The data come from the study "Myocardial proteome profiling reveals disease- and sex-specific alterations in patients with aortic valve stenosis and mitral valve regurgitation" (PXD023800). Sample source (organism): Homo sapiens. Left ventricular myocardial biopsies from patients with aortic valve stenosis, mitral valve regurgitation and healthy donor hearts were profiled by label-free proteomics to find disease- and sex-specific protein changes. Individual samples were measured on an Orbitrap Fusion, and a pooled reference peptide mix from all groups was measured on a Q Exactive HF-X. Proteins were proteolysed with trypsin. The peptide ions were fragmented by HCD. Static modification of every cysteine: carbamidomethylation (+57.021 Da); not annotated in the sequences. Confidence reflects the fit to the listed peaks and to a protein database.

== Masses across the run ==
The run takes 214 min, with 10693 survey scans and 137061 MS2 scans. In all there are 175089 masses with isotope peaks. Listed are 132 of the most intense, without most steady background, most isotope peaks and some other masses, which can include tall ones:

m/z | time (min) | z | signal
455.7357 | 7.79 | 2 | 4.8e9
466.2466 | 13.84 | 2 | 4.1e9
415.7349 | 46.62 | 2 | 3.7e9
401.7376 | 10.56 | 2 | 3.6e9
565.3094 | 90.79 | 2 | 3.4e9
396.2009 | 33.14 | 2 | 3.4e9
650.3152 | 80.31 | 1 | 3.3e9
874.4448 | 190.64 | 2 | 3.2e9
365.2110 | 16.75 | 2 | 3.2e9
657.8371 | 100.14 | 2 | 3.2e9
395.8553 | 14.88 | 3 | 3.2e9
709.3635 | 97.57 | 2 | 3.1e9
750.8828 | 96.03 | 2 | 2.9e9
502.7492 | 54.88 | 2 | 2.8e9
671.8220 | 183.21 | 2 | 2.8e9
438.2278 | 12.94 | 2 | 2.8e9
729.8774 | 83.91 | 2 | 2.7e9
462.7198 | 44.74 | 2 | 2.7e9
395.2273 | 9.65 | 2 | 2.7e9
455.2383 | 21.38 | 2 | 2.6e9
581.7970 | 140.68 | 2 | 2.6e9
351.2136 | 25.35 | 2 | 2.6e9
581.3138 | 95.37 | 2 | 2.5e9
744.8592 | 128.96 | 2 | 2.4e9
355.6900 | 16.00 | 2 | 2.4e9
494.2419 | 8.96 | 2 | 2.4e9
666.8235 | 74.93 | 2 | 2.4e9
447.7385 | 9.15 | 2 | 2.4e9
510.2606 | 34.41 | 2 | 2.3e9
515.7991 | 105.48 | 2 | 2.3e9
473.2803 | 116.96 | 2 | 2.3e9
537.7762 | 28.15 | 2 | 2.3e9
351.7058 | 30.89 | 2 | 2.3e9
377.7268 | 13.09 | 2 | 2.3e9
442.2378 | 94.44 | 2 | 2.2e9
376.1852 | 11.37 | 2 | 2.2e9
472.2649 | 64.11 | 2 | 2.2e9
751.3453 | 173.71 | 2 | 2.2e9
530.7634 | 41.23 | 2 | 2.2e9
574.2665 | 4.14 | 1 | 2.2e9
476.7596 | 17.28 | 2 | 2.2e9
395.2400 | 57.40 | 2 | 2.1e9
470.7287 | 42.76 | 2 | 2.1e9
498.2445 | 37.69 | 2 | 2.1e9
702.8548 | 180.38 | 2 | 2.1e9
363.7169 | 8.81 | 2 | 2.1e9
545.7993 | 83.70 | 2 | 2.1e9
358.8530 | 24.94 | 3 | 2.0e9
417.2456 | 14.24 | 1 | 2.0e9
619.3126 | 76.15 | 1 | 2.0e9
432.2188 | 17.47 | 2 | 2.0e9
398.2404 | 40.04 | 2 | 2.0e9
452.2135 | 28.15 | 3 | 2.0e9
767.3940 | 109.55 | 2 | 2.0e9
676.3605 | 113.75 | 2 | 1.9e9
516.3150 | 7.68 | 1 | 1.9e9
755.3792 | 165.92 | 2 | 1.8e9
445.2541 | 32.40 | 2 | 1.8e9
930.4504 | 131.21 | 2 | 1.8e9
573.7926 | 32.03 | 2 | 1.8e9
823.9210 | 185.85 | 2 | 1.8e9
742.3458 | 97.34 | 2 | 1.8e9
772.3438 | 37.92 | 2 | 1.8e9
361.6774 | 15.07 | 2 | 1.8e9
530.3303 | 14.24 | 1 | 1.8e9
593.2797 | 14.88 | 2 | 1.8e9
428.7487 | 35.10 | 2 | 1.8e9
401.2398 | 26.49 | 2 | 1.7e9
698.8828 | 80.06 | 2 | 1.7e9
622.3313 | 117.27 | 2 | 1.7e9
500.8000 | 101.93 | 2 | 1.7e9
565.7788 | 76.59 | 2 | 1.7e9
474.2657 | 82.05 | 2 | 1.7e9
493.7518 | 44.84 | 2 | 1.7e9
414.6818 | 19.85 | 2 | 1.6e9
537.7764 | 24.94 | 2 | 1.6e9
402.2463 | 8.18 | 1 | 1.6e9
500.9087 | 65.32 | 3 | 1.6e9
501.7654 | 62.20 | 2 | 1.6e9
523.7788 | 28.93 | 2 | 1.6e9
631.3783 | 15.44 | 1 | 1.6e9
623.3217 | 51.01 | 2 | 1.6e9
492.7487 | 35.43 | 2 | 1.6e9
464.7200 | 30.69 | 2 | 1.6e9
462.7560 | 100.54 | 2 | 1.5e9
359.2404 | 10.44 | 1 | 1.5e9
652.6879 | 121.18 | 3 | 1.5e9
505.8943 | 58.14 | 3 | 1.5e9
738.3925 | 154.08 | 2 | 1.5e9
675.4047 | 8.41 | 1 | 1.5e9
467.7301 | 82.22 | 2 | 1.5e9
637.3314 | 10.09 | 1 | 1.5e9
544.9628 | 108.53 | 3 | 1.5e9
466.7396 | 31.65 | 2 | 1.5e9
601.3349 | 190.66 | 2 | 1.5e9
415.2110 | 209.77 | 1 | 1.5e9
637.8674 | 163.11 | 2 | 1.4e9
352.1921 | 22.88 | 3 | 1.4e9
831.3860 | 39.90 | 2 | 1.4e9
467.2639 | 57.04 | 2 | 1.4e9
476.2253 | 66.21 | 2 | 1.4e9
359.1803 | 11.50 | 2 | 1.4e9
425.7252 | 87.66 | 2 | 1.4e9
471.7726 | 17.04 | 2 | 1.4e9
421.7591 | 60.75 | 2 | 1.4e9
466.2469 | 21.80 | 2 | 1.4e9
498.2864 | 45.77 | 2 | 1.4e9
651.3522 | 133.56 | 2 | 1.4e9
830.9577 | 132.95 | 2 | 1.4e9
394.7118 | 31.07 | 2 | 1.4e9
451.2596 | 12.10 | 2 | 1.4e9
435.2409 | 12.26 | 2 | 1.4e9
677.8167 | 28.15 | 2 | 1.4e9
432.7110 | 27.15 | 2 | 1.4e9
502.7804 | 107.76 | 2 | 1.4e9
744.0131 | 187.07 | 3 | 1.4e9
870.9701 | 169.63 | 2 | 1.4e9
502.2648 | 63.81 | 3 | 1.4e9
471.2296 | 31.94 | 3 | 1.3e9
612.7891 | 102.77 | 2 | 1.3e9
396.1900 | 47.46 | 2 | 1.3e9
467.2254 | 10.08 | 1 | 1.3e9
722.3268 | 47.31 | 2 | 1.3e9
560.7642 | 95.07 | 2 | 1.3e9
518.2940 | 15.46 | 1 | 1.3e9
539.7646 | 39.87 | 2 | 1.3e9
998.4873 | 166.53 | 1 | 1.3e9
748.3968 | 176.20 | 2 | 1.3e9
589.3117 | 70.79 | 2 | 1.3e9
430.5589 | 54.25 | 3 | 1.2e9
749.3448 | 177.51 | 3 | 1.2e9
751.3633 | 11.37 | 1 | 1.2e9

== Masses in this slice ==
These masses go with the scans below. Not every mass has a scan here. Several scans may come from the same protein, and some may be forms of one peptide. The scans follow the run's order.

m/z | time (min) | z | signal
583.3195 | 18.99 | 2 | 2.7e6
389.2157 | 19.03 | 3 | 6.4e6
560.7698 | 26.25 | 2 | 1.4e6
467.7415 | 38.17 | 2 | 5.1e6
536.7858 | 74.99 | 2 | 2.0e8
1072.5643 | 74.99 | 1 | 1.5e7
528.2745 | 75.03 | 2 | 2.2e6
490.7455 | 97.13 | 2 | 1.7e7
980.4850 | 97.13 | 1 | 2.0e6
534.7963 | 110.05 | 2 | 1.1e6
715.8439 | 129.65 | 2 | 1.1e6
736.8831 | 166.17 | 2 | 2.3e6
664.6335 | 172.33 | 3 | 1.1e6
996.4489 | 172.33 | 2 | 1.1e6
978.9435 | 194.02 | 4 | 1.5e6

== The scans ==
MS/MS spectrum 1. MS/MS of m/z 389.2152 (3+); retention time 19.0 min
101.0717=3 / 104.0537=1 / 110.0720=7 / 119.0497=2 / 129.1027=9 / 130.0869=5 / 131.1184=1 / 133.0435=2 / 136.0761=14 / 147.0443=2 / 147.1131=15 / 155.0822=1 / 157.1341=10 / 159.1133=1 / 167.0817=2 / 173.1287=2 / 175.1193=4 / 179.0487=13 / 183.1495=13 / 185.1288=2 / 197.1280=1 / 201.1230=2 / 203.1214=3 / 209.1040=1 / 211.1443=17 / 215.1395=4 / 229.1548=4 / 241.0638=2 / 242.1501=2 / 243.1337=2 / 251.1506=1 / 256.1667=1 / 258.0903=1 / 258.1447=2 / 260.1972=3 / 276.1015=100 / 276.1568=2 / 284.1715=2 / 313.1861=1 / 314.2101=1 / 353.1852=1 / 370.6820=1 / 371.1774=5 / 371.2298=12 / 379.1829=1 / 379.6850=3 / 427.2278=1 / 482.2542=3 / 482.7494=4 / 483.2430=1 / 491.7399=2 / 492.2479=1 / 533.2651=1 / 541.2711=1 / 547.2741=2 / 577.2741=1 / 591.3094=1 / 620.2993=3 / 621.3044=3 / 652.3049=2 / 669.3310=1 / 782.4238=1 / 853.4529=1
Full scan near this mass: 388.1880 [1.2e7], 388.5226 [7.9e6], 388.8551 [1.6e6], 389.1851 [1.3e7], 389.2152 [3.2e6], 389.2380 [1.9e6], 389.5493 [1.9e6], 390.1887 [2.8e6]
Explained peaks: imm Q 101.0717, imm H 110.0720, y1-18 129.1027, y1-17 130.0869, y1 147.1131, a2 157.1341, b2 185.1288, y2 284.1715, b3 313.1861, y7^2+ 427.2278, y8-18^2+ 482.2542, y8-17^2+ 482.7494, y4 541.2711, y5-17 652.3049, y5 669.3310, y6 782.4238, y7 853.4529
Top hit: ALQALQQEHK, very high
Protein: Vacuolar protein-sorting-associated protein 25 (VPS25, Q9BRG1)

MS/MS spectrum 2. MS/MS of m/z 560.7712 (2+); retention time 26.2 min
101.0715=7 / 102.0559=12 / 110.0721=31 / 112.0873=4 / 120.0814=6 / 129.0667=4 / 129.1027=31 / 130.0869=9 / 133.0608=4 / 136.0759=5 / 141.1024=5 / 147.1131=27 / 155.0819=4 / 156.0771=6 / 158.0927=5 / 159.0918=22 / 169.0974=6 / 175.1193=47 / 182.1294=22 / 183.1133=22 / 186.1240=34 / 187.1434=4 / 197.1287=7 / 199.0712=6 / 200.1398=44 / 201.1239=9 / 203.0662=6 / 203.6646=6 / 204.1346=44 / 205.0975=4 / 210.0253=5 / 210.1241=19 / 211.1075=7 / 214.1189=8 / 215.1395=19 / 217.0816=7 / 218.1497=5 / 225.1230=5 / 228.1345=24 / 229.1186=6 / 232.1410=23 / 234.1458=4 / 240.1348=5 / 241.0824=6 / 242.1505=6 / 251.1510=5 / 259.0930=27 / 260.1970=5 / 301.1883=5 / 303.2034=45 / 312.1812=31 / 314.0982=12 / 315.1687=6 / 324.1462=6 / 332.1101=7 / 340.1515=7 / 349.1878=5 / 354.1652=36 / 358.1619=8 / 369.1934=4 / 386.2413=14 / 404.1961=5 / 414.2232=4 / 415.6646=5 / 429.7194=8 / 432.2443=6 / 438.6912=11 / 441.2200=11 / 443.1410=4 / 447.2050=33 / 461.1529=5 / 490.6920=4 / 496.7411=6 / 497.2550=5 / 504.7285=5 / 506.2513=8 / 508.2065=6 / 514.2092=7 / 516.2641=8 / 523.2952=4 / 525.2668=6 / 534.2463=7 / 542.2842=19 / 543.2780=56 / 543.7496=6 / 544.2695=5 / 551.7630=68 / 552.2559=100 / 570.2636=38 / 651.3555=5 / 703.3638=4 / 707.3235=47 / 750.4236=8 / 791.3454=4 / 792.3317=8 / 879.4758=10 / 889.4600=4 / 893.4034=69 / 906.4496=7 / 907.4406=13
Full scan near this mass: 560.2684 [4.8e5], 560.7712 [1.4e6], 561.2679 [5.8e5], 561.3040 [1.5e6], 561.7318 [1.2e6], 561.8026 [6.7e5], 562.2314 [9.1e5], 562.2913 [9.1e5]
Explained peaks: a1 101.0715, imm E 102.0559, imm H 110.0721, imm R-17 112.0873, y1-17 158.0927, imm W 159.0918, y1 175.1193, a2 200.1398, b2-18 210.1241, b2-17 211.1075, b2 228.1345, int(EE-18) 241.0824, int(EE) 259.0930, y2 312.1812, int(WH) 324.1462, y5^2+ 354.1652, y6-17^2+ 438.6912, y3 441.2200, y6^2+ 447.2050, y7^2+ 496.7411, b4-17 534.2463, prec-18^2+ 551.7630, prec-17^2+ 552.2559, y4 570.2636, y5 707.3235, b6-18 791.3454, b6-17 792.3317, y6 893.4034
Top hit: QVWHEEHR, very high
Protein: Moesin (MSN, P26038)

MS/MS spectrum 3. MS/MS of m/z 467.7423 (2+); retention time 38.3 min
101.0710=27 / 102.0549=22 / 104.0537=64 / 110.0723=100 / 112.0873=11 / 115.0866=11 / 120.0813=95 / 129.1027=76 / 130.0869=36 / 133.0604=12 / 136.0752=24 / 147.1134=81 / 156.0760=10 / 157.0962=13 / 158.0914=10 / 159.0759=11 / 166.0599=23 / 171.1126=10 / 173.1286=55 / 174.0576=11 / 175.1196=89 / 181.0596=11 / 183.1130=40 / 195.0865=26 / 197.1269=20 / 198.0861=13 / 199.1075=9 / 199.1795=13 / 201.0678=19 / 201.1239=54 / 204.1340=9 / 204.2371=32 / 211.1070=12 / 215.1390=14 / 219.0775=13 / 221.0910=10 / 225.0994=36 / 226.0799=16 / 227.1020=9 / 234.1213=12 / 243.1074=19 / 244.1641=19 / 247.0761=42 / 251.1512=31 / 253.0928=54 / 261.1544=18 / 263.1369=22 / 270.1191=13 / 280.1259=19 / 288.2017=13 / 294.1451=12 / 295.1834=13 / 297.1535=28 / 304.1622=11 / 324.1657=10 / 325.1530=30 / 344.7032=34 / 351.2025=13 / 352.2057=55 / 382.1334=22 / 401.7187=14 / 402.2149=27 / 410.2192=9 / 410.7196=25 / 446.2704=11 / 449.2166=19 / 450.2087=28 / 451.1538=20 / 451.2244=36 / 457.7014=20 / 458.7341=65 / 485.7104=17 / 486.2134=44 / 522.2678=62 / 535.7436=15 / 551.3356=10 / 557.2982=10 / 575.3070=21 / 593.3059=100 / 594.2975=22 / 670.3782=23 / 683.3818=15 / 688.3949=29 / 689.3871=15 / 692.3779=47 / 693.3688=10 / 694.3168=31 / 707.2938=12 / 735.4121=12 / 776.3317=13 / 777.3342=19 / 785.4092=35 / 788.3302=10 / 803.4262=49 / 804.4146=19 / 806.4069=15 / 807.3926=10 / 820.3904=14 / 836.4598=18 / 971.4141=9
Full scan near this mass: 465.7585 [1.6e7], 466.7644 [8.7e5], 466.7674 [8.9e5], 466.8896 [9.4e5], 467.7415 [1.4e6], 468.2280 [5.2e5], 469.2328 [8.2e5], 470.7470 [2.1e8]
Explained peaks: a1 101.0710, imm E 102.0549, imm R-17 112.0873, imm F 120.0813, y1-17 158.0914, y1 175.1196, b2-18 225.0994, b2-17 226.0799, b2 243.1074, y5^2+ 297.1535, y2 304.1622, b3-18 324.1657, b3-17 325.1530, y3 451.2244, prec-18^2+ 458.7341, y4 522.2678, y5 593.3059, y6 692.3779, y7 806.4069
Top hit: QNVAAFER, very high
Protein: Coenzyme Q-binding protein COQ10 homolog A, mitochondrial (COQ10A, Q96MF6)

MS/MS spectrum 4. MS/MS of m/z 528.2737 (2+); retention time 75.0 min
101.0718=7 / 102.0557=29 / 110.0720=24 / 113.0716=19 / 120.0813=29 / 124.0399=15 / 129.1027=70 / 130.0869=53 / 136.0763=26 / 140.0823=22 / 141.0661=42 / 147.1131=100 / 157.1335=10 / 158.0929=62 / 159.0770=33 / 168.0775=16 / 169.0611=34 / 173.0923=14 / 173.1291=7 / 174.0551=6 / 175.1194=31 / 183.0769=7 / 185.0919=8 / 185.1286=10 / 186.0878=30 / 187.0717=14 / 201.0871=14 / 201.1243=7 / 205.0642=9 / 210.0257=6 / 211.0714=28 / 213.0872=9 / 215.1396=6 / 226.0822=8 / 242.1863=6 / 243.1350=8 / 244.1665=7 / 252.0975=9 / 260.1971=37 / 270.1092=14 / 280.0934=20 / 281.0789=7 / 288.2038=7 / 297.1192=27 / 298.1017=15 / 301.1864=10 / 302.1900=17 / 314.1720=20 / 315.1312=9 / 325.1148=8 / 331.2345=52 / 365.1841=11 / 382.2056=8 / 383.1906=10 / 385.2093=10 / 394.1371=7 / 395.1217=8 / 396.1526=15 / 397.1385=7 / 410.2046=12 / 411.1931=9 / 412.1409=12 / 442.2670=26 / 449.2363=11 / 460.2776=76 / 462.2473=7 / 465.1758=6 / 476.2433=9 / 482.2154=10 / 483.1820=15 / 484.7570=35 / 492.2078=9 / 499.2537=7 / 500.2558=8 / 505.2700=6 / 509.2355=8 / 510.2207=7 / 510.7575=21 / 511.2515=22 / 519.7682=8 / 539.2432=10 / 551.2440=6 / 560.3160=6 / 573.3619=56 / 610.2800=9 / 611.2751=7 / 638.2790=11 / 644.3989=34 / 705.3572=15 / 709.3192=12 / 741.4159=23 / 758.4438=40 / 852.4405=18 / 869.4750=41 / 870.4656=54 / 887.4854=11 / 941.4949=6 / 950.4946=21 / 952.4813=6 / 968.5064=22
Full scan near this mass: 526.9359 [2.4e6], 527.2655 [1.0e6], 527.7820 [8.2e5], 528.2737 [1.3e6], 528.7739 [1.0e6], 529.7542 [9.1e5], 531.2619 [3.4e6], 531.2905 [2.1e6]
Explained peaks: imm E 102.0557, y1-18 129.1027, y1-17 130.0869, y1 147.1131, int(AI-28) 157.1335, a2 158.0929, b2-18 168.0775, b2-17 169.0611, int(AE-28) 173.0923, int(AE-18) 183.0769, int(AI) 185.1286, b2 186.0878, int(AE) 201.0871, int(IE-28) 215.1396, y2-18 242.1863, int(IE) 243.1350, y2 260.1971, b3-18 297.1192, b3-17 298.1017, int(AIE) 314.1720, b3 315.1312, y3 331.2345, int(AIEA) 385.2093, b4-18 394.1371, b4-17 395.1217, y4-18 442.2670, y4 460.2776, y9-18^2+ 462.2473, b5-18 465.1758, b5 483.1820, y5 573.3619, y6 644.3989, y7 741.4159, y8-18 852.4405, y8 870.4656, y9 941.4949
Top hit: NAEN(-nh3)AIEALK, very low; N(-nh3)AENAIEALK, very low
Too few site-determining ions to place the modification firmly.
Protein: Sarcoplasmic/endoplasmic reticulum calcium ATPase 2 (ATP2A2, P16615) (or a close relative), if the peptide is right

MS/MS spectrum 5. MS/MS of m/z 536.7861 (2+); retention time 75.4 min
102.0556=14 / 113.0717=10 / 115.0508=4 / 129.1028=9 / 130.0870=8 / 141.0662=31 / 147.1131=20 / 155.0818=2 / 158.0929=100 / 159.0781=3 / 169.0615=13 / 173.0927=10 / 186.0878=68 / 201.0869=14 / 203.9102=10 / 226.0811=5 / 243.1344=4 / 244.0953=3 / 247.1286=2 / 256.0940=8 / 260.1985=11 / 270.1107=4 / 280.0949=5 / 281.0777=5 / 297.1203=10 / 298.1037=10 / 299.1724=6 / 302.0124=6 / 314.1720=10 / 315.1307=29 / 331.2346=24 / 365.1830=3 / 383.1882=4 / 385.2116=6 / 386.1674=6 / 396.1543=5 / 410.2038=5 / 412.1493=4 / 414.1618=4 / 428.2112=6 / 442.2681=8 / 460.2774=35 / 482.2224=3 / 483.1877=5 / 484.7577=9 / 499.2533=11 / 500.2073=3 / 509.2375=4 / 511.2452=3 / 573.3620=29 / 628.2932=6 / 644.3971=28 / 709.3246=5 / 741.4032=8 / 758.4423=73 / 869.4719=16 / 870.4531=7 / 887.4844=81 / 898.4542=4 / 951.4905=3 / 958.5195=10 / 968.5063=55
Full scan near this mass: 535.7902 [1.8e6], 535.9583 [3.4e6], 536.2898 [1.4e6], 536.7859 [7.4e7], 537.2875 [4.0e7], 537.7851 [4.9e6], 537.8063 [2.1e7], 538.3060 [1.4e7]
Explained peaks: imm E 102.0556, y1-18 129.1028, y1-17 130.0870, y1 147.1131, a2 158.0929, b2-17 169.0615, int(AE-28) 173.0927, b2 186.0878, int(AE) 201.0869, int(EN-18) 226.0811, int(IE) 243.1344, int(EN) 244.0953, y2 260.1985, b3-18 297.1203, b3-17 298.1037, int(NAI) 299.1724, int(AIE) 314.1720, b3 315.1307, y3 331.2346, int(AIEA) 385.2116, int(AENA) 386.1674, b4-17 412.1493, y4-18 442.2681, y4 460.2774, b5-17 483.1877, b5 500.2073, y5 573.3620, y6 644.3971, y7 758.4423, y8-18 869.4719, y8-17 870.4531, y8 887.4844, y9 958.5195
Top hit: NAENAIEALK, very high
Protein: Sarcoplasmic/endoplasmic reticulum calcium ATPase 2 (ATP2A2, P16615) (or a close relative)

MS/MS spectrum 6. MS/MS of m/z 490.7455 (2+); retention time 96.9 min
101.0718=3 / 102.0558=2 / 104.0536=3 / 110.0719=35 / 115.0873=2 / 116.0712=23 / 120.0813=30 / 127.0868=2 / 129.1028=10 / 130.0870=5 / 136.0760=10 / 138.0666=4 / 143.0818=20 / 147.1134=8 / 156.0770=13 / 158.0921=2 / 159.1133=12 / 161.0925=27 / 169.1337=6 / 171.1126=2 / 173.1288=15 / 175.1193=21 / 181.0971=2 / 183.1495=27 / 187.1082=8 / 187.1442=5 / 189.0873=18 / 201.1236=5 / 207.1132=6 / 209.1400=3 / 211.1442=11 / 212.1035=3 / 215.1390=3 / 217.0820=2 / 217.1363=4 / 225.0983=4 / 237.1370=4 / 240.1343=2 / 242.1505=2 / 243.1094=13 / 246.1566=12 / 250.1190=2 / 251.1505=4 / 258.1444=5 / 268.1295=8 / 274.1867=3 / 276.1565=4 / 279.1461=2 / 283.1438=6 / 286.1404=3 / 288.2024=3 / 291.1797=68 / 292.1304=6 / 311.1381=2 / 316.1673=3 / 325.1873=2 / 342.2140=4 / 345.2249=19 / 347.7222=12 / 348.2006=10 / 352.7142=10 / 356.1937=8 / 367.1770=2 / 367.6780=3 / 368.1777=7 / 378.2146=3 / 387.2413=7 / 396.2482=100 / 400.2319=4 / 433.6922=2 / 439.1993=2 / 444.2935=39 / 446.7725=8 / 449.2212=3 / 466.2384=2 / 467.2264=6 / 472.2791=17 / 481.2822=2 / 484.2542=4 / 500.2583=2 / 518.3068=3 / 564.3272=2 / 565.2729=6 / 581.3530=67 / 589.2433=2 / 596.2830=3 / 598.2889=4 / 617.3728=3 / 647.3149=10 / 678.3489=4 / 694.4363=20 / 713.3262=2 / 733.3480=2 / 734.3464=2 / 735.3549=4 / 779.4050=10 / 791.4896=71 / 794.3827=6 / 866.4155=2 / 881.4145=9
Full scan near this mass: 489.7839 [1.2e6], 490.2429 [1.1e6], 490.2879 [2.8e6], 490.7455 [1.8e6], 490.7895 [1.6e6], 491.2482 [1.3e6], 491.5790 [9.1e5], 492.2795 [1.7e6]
Explained peaks: imm Q 101.0718, imm H 110.0719, imm F 120.0813, imm Y 136.0760, y1-18 138.0666, y1 156.0770, a2 159.1133, b2 187.1082, y2-18 225.0983, y2 243.1094, b3-18 316.1673, y3 356.1937, y4-18 466.2384, y4-17 467.2264, y4 484.2542, y5 647.3149, y6 794.3827, y7 881.4145
Top hit: VSFYQLSH, very high
Protein: Sarcoplasmic/endoplasmic reticulum calcium ATPase 2 (ATP2A2, P16615)

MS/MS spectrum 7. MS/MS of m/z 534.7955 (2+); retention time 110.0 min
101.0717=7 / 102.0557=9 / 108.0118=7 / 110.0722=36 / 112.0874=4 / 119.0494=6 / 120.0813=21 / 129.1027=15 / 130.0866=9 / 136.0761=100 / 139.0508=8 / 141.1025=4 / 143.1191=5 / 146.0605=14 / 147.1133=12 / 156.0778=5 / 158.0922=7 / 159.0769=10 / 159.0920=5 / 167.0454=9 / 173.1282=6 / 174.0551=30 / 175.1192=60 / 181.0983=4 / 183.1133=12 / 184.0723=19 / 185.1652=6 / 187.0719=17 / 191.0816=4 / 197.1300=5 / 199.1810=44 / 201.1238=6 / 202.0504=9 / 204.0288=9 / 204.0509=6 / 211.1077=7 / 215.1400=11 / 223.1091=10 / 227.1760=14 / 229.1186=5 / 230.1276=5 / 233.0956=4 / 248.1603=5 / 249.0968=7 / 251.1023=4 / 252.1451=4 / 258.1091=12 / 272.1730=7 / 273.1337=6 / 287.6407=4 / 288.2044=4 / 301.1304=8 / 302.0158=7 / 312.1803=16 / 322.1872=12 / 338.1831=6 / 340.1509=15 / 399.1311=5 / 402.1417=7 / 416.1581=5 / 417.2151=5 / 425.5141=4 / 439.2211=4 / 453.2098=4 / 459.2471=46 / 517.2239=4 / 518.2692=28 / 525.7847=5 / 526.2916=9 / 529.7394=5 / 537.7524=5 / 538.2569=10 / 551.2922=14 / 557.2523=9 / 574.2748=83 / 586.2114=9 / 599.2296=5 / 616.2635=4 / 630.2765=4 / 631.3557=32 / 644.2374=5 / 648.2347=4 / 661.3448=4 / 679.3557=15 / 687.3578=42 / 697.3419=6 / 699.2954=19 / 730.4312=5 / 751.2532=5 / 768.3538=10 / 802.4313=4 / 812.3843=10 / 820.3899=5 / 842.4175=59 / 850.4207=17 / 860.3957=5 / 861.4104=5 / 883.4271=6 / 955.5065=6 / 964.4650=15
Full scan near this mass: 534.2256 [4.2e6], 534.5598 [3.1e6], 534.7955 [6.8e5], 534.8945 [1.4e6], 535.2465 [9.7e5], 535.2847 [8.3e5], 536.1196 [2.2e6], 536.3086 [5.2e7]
Explained peaks: imm Q 101.0717, imm R-17 112.0874, imm Y 136.0761, y1-17 158.0922, imm W 159.0920, y1 175.1192, a2 199.1810, b2 227.1760, prec-18^2+ 525.7847, y4 551.2922, y5-18 661.3448, y5 679.3557, y6 842.4175, y7 955.5065
Top hit: LIYQW(kyn)VSR, high
Protein: Vacuolar protein-sorting-associated protein 25 (VPS25, Q9BRG1)

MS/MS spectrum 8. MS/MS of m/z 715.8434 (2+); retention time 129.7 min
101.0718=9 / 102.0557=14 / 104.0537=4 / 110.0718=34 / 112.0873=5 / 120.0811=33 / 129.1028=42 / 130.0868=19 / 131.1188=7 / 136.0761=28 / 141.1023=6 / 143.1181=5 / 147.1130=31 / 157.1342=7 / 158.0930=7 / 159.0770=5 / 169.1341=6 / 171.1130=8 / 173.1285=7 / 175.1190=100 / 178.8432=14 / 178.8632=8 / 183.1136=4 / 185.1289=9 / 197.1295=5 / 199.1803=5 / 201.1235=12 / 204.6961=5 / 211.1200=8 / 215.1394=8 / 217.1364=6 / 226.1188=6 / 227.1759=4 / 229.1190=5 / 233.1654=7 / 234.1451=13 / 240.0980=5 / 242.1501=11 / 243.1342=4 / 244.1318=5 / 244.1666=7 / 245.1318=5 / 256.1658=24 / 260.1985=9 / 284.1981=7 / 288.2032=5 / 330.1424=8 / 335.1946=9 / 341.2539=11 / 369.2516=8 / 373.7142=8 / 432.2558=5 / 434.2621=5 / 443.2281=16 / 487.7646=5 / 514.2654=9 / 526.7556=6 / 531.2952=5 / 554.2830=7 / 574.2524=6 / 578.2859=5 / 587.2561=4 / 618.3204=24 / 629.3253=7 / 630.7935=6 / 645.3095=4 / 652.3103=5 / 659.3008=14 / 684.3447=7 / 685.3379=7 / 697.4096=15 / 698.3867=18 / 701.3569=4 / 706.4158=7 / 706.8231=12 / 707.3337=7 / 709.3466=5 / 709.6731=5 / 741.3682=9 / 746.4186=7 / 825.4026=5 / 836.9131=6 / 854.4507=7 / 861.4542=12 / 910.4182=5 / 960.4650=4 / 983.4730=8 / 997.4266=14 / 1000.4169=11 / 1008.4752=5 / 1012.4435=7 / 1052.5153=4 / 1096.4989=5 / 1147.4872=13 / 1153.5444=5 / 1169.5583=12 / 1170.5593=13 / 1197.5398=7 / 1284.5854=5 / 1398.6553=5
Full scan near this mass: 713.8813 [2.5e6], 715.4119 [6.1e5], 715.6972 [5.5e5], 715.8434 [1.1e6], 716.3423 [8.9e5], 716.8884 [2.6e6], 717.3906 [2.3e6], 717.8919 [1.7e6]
Explained peaks: imm Q 101.0718, imm E 102.0557, imm F 120.0811, y1-18 129.1028, y1-17 130.0868, a2 143.1181, y1 147.1130, b2 171.1130, y2 234.1451, b3 284.1981, y3 335.1946, y4 434.2621, y10^2+ 574.2524, y11^2+ 630.7935, y12^2+ 659.3008, prec-17^2+ 707.3337, b9 997.4266, y9 1000.4169, b10 1096.4989, y10 1147.4872, b11 1197.5398, b12 1284.5854
Top hit: IGIFGQDEDVTSK with a sodium ion in place of a proton (+21.982 Da) (unlocalised), high
Protein: Sarcoplasmic/endoplasmic reticulum calcium ATPase 2 (ATP2A2, P16615)

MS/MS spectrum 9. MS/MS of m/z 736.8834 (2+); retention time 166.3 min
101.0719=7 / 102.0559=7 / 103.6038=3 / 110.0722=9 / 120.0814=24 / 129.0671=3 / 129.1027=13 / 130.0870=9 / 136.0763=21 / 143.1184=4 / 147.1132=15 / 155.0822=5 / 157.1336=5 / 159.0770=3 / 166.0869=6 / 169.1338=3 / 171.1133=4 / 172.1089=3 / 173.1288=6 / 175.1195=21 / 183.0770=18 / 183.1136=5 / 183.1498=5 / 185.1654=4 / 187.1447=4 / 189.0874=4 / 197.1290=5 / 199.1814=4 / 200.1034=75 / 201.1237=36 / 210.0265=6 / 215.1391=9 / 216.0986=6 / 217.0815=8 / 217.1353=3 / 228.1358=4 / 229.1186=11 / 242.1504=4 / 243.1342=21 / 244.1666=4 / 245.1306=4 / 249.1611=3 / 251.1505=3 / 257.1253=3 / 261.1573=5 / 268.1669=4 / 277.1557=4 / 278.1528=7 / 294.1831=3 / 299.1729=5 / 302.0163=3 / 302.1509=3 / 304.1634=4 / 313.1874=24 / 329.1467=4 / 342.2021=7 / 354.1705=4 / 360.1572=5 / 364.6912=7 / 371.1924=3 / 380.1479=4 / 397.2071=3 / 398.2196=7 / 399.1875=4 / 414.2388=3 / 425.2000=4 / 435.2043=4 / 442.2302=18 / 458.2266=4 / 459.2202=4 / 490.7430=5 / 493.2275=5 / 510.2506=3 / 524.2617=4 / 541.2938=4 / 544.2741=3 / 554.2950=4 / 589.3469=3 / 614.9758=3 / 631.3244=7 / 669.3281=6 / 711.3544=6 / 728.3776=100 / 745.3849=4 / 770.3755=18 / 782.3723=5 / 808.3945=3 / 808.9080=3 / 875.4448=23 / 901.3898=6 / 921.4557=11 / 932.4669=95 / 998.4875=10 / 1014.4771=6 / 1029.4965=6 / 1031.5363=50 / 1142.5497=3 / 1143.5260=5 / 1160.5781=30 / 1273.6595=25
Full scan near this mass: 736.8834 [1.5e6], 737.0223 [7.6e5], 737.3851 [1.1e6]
Explained peaks: imm Q 101.0719, imm E 102.0559, imm F 120.0814, int(PV-28) 169.1338, a2 172.1089, y1 175.1195, b2-17 183.0770, int(PV) 197.1290, b2 200.1034, int(EV-28) 201.1237, int(LE-28) 215.1391, int(FP-28) 217.1353, int(EV) 229.1186, int(QL) 242.1504, int(LE) 243.1342, int(FP) 245.1306, int(PPV) 294.1831, int(GFP) 302.1509, y2 304.1634, b3 313.1874, int(LEV) 342.2021, int(VME) 360.1572, y6^2+ 364.6912, int(QLE) 371.1924, b4-17 425.2000, y3 435.2043, b4 442.2302, y8-17^2+ 458.2266, b5 541.2938, y5 631.3244, y6-17 711.3544, y6 728.3776, b7 745.3849, y7 875.4448, y8 932.4669, y9 1031.5363, y10 1160.5781, y11 1273.6595
Top hit: AQLEVGFPPVMER, very high
Protein: Coenzyme Q-binding protein COQ10 homolog A, mitochondrial (COQ10A, Q96MF6)

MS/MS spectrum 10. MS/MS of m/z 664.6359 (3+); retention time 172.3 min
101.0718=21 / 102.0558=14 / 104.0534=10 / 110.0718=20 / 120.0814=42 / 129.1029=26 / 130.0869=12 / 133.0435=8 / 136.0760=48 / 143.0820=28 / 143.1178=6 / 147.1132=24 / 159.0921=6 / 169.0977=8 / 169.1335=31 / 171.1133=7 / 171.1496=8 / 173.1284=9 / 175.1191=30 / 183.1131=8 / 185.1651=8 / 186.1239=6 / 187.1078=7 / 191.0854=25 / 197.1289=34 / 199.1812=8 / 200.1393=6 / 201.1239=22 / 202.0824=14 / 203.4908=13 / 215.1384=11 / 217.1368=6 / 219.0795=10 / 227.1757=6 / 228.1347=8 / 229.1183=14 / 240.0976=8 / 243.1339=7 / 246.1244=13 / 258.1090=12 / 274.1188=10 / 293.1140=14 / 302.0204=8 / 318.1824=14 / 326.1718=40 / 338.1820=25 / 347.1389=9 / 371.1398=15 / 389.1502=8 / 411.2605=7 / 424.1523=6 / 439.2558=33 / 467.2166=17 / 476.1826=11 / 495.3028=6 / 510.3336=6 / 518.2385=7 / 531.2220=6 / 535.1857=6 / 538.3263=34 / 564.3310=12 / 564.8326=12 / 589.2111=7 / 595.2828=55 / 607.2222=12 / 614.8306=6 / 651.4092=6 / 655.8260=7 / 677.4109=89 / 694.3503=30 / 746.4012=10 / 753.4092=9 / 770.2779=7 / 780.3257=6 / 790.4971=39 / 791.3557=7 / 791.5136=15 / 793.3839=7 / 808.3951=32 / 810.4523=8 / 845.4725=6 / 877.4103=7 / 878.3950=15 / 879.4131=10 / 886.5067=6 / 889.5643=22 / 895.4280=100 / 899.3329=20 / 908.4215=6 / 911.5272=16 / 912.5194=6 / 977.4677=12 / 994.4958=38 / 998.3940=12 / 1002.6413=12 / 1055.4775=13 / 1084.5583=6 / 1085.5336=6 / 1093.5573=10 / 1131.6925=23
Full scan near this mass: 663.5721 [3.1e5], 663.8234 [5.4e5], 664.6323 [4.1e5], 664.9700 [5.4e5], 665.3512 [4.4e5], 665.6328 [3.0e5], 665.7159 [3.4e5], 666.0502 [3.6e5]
Explained peaks: imm Q 101.0718, imm E 102.0558, imm M 104.0534, imm Y 136.0760, y1 175.1191, a2 191.0854, b2 219.0795, y2 338.1820, b3 347.1389, int(MQE-18) 371.1398, int(MQE) 389.1502, int(EMY) 424.1523, b4 476.1826, b5-18 589.2111, y4 595.2828, b5 607.2222, y5 694.3503, b6 770.2779, y6 808.3951, y7-18 877.4103, y7-17 878.3950, y7 895.4280, b7 899.3329, y8-17 977.4677, y8 994.4958, b8 998.3940, y9 1093.5573
Top hit: SMQEMYEVVSNVQEYR, very high
Protein: Coenzyme Q-binding protein COQ10 homolog A, mitochondrial (COQ10A, Q96MF6)

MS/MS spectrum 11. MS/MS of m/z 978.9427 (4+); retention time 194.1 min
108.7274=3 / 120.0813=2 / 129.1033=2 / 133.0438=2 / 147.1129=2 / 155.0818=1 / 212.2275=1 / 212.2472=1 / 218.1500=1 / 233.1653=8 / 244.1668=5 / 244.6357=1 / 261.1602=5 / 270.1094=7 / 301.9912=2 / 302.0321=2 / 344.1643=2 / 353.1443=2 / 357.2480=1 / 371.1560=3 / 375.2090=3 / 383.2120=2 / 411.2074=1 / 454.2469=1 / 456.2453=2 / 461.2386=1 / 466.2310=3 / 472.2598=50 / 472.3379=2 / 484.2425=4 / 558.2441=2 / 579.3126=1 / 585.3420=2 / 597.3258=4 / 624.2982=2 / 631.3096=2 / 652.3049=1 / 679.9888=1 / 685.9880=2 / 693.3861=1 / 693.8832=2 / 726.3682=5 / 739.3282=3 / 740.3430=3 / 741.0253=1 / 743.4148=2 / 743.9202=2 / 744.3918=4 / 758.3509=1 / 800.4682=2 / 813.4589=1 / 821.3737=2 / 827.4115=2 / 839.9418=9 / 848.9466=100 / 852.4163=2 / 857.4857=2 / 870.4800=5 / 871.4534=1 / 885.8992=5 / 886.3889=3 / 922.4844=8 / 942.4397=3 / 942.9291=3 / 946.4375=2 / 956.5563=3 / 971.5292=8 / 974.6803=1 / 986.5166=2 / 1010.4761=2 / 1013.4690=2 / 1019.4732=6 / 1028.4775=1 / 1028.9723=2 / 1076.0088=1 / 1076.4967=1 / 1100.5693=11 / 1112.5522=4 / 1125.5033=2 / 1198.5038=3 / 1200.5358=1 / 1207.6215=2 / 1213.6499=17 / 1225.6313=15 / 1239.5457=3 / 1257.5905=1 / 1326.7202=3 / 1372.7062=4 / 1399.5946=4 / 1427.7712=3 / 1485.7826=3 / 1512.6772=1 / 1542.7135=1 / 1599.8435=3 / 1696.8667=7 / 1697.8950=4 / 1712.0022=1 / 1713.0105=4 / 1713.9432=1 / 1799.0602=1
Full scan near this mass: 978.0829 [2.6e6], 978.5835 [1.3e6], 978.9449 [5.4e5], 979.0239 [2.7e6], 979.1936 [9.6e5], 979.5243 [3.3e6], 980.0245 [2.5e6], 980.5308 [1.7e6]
Explained peaks: y1-18 129.1033, imm C(cam) 133.0438, y1 147.1129, y2 218.1500, y4 461.2386, y5 624.2982, b17^3+ 652.3049, b18^3+ 685.9880, y6 739.3282, b14^2+ 821.3737, y7 852.4163, b15^2+ 885.8992, b16^2+ 942.4397, y9 1010.4761, b18-18^2+ 1019.4732, b18^2+ 1028.4775, b18^2+ 13C 1028.9723, b19-18^2+ 1076.0088, b19-17^2+ 1076.4967, y10 1125.5033, b21^2+ 1200.5358, y11 1239.5457, y12 1399.5946, y13 1512.6772
Top hit: DDKPVNCHQYDGLVELATICALCNDSALDYNEAK picked at isotope +1, low; DDKPVN(deam)CHQYDGLVELATICALCNDSALDYNEAK, very low; DDKPVNCHQ(deam)YDGLVELATICALCNDSALDYNEAK, very low
Protein: Sarcoplasmic/endoplasmic reticulum calcium ATPase 2 (ATP2A2, P16615), if the peptide is right

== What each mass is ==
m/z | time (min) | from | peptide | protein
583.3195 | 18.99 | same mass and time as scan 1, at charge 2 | ALQALQQEHK | VPS25
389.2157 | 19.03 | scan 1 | ALQALQQEHK | VPS25
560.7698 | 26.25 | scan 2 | QVWHEEHR | MSN
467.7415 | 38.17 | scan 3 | QNVAAFER | COQ10A
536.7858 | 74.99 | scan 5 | NAENAIEALK | ATP2A2 (or a close relative)
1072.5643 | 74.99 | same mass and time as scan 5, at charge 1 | NAENAIEALK | ATP2A2 (or a close relative)
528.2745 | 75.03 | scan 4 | NAEN(-nh3)AIEALK (only a guess) | ATP2A2 (or a close relative), if the peptide is right
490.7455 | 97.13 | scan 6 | VSFYQLSH | ATP2A2
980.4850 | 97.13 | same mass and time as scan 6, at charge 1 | VSFYQLSH | ATP2A2
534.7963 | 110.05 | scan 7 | LIYQW(kyn)VSR | VPS25
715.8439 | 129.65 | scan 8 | IGIFGQDEDVTSK and a sodium ion in place of a proton (+21.982 Da), position not fixed by the fragments | ATP2A2
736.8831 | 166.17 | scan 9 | AQLEVGFPPVMER | COQ10A
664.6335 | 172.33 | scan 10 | SMQEMYEVVSNVQEYR | COQ10A
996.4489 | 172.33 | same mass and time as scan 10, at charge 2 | SMQEMYEVVSNVQEYR | COQ10A
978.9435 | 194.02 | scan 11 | DDKPVNCHQYDGLVELATICALCNDSALDYNEAK picked at isotope +1 (only a guess) | ATP2A2, if the peptide is right

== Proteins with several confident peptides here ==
- Scans 1 and 7: 2 peptides of Vacuolar protein-sorting-associated protein 25 (VPS25, Q9BRG1). These scans cover residues 110-117 and 152-161 of its 176 residues.
- Scans 3, 9 and 10: 3 peptides of Coenzyme Q-binding protein COQ10 homolog A, mitochondrial (COQ10A, Q96MF6). These scans cover residues 96-111, 132-144 and 216-223 of its 247 residues.
- Scans 5, 6 and 8: 3 peptides of Sarcoplasmic/endoplasmic reticulum calcium ATPase 2 (ATP2A2, P16615). These scans cover residues 111-120, 638-650 and 864-871 of its 1042 residues. 1 of the peptides could also come from a close relative. Scans 4 and 11 may belong here too.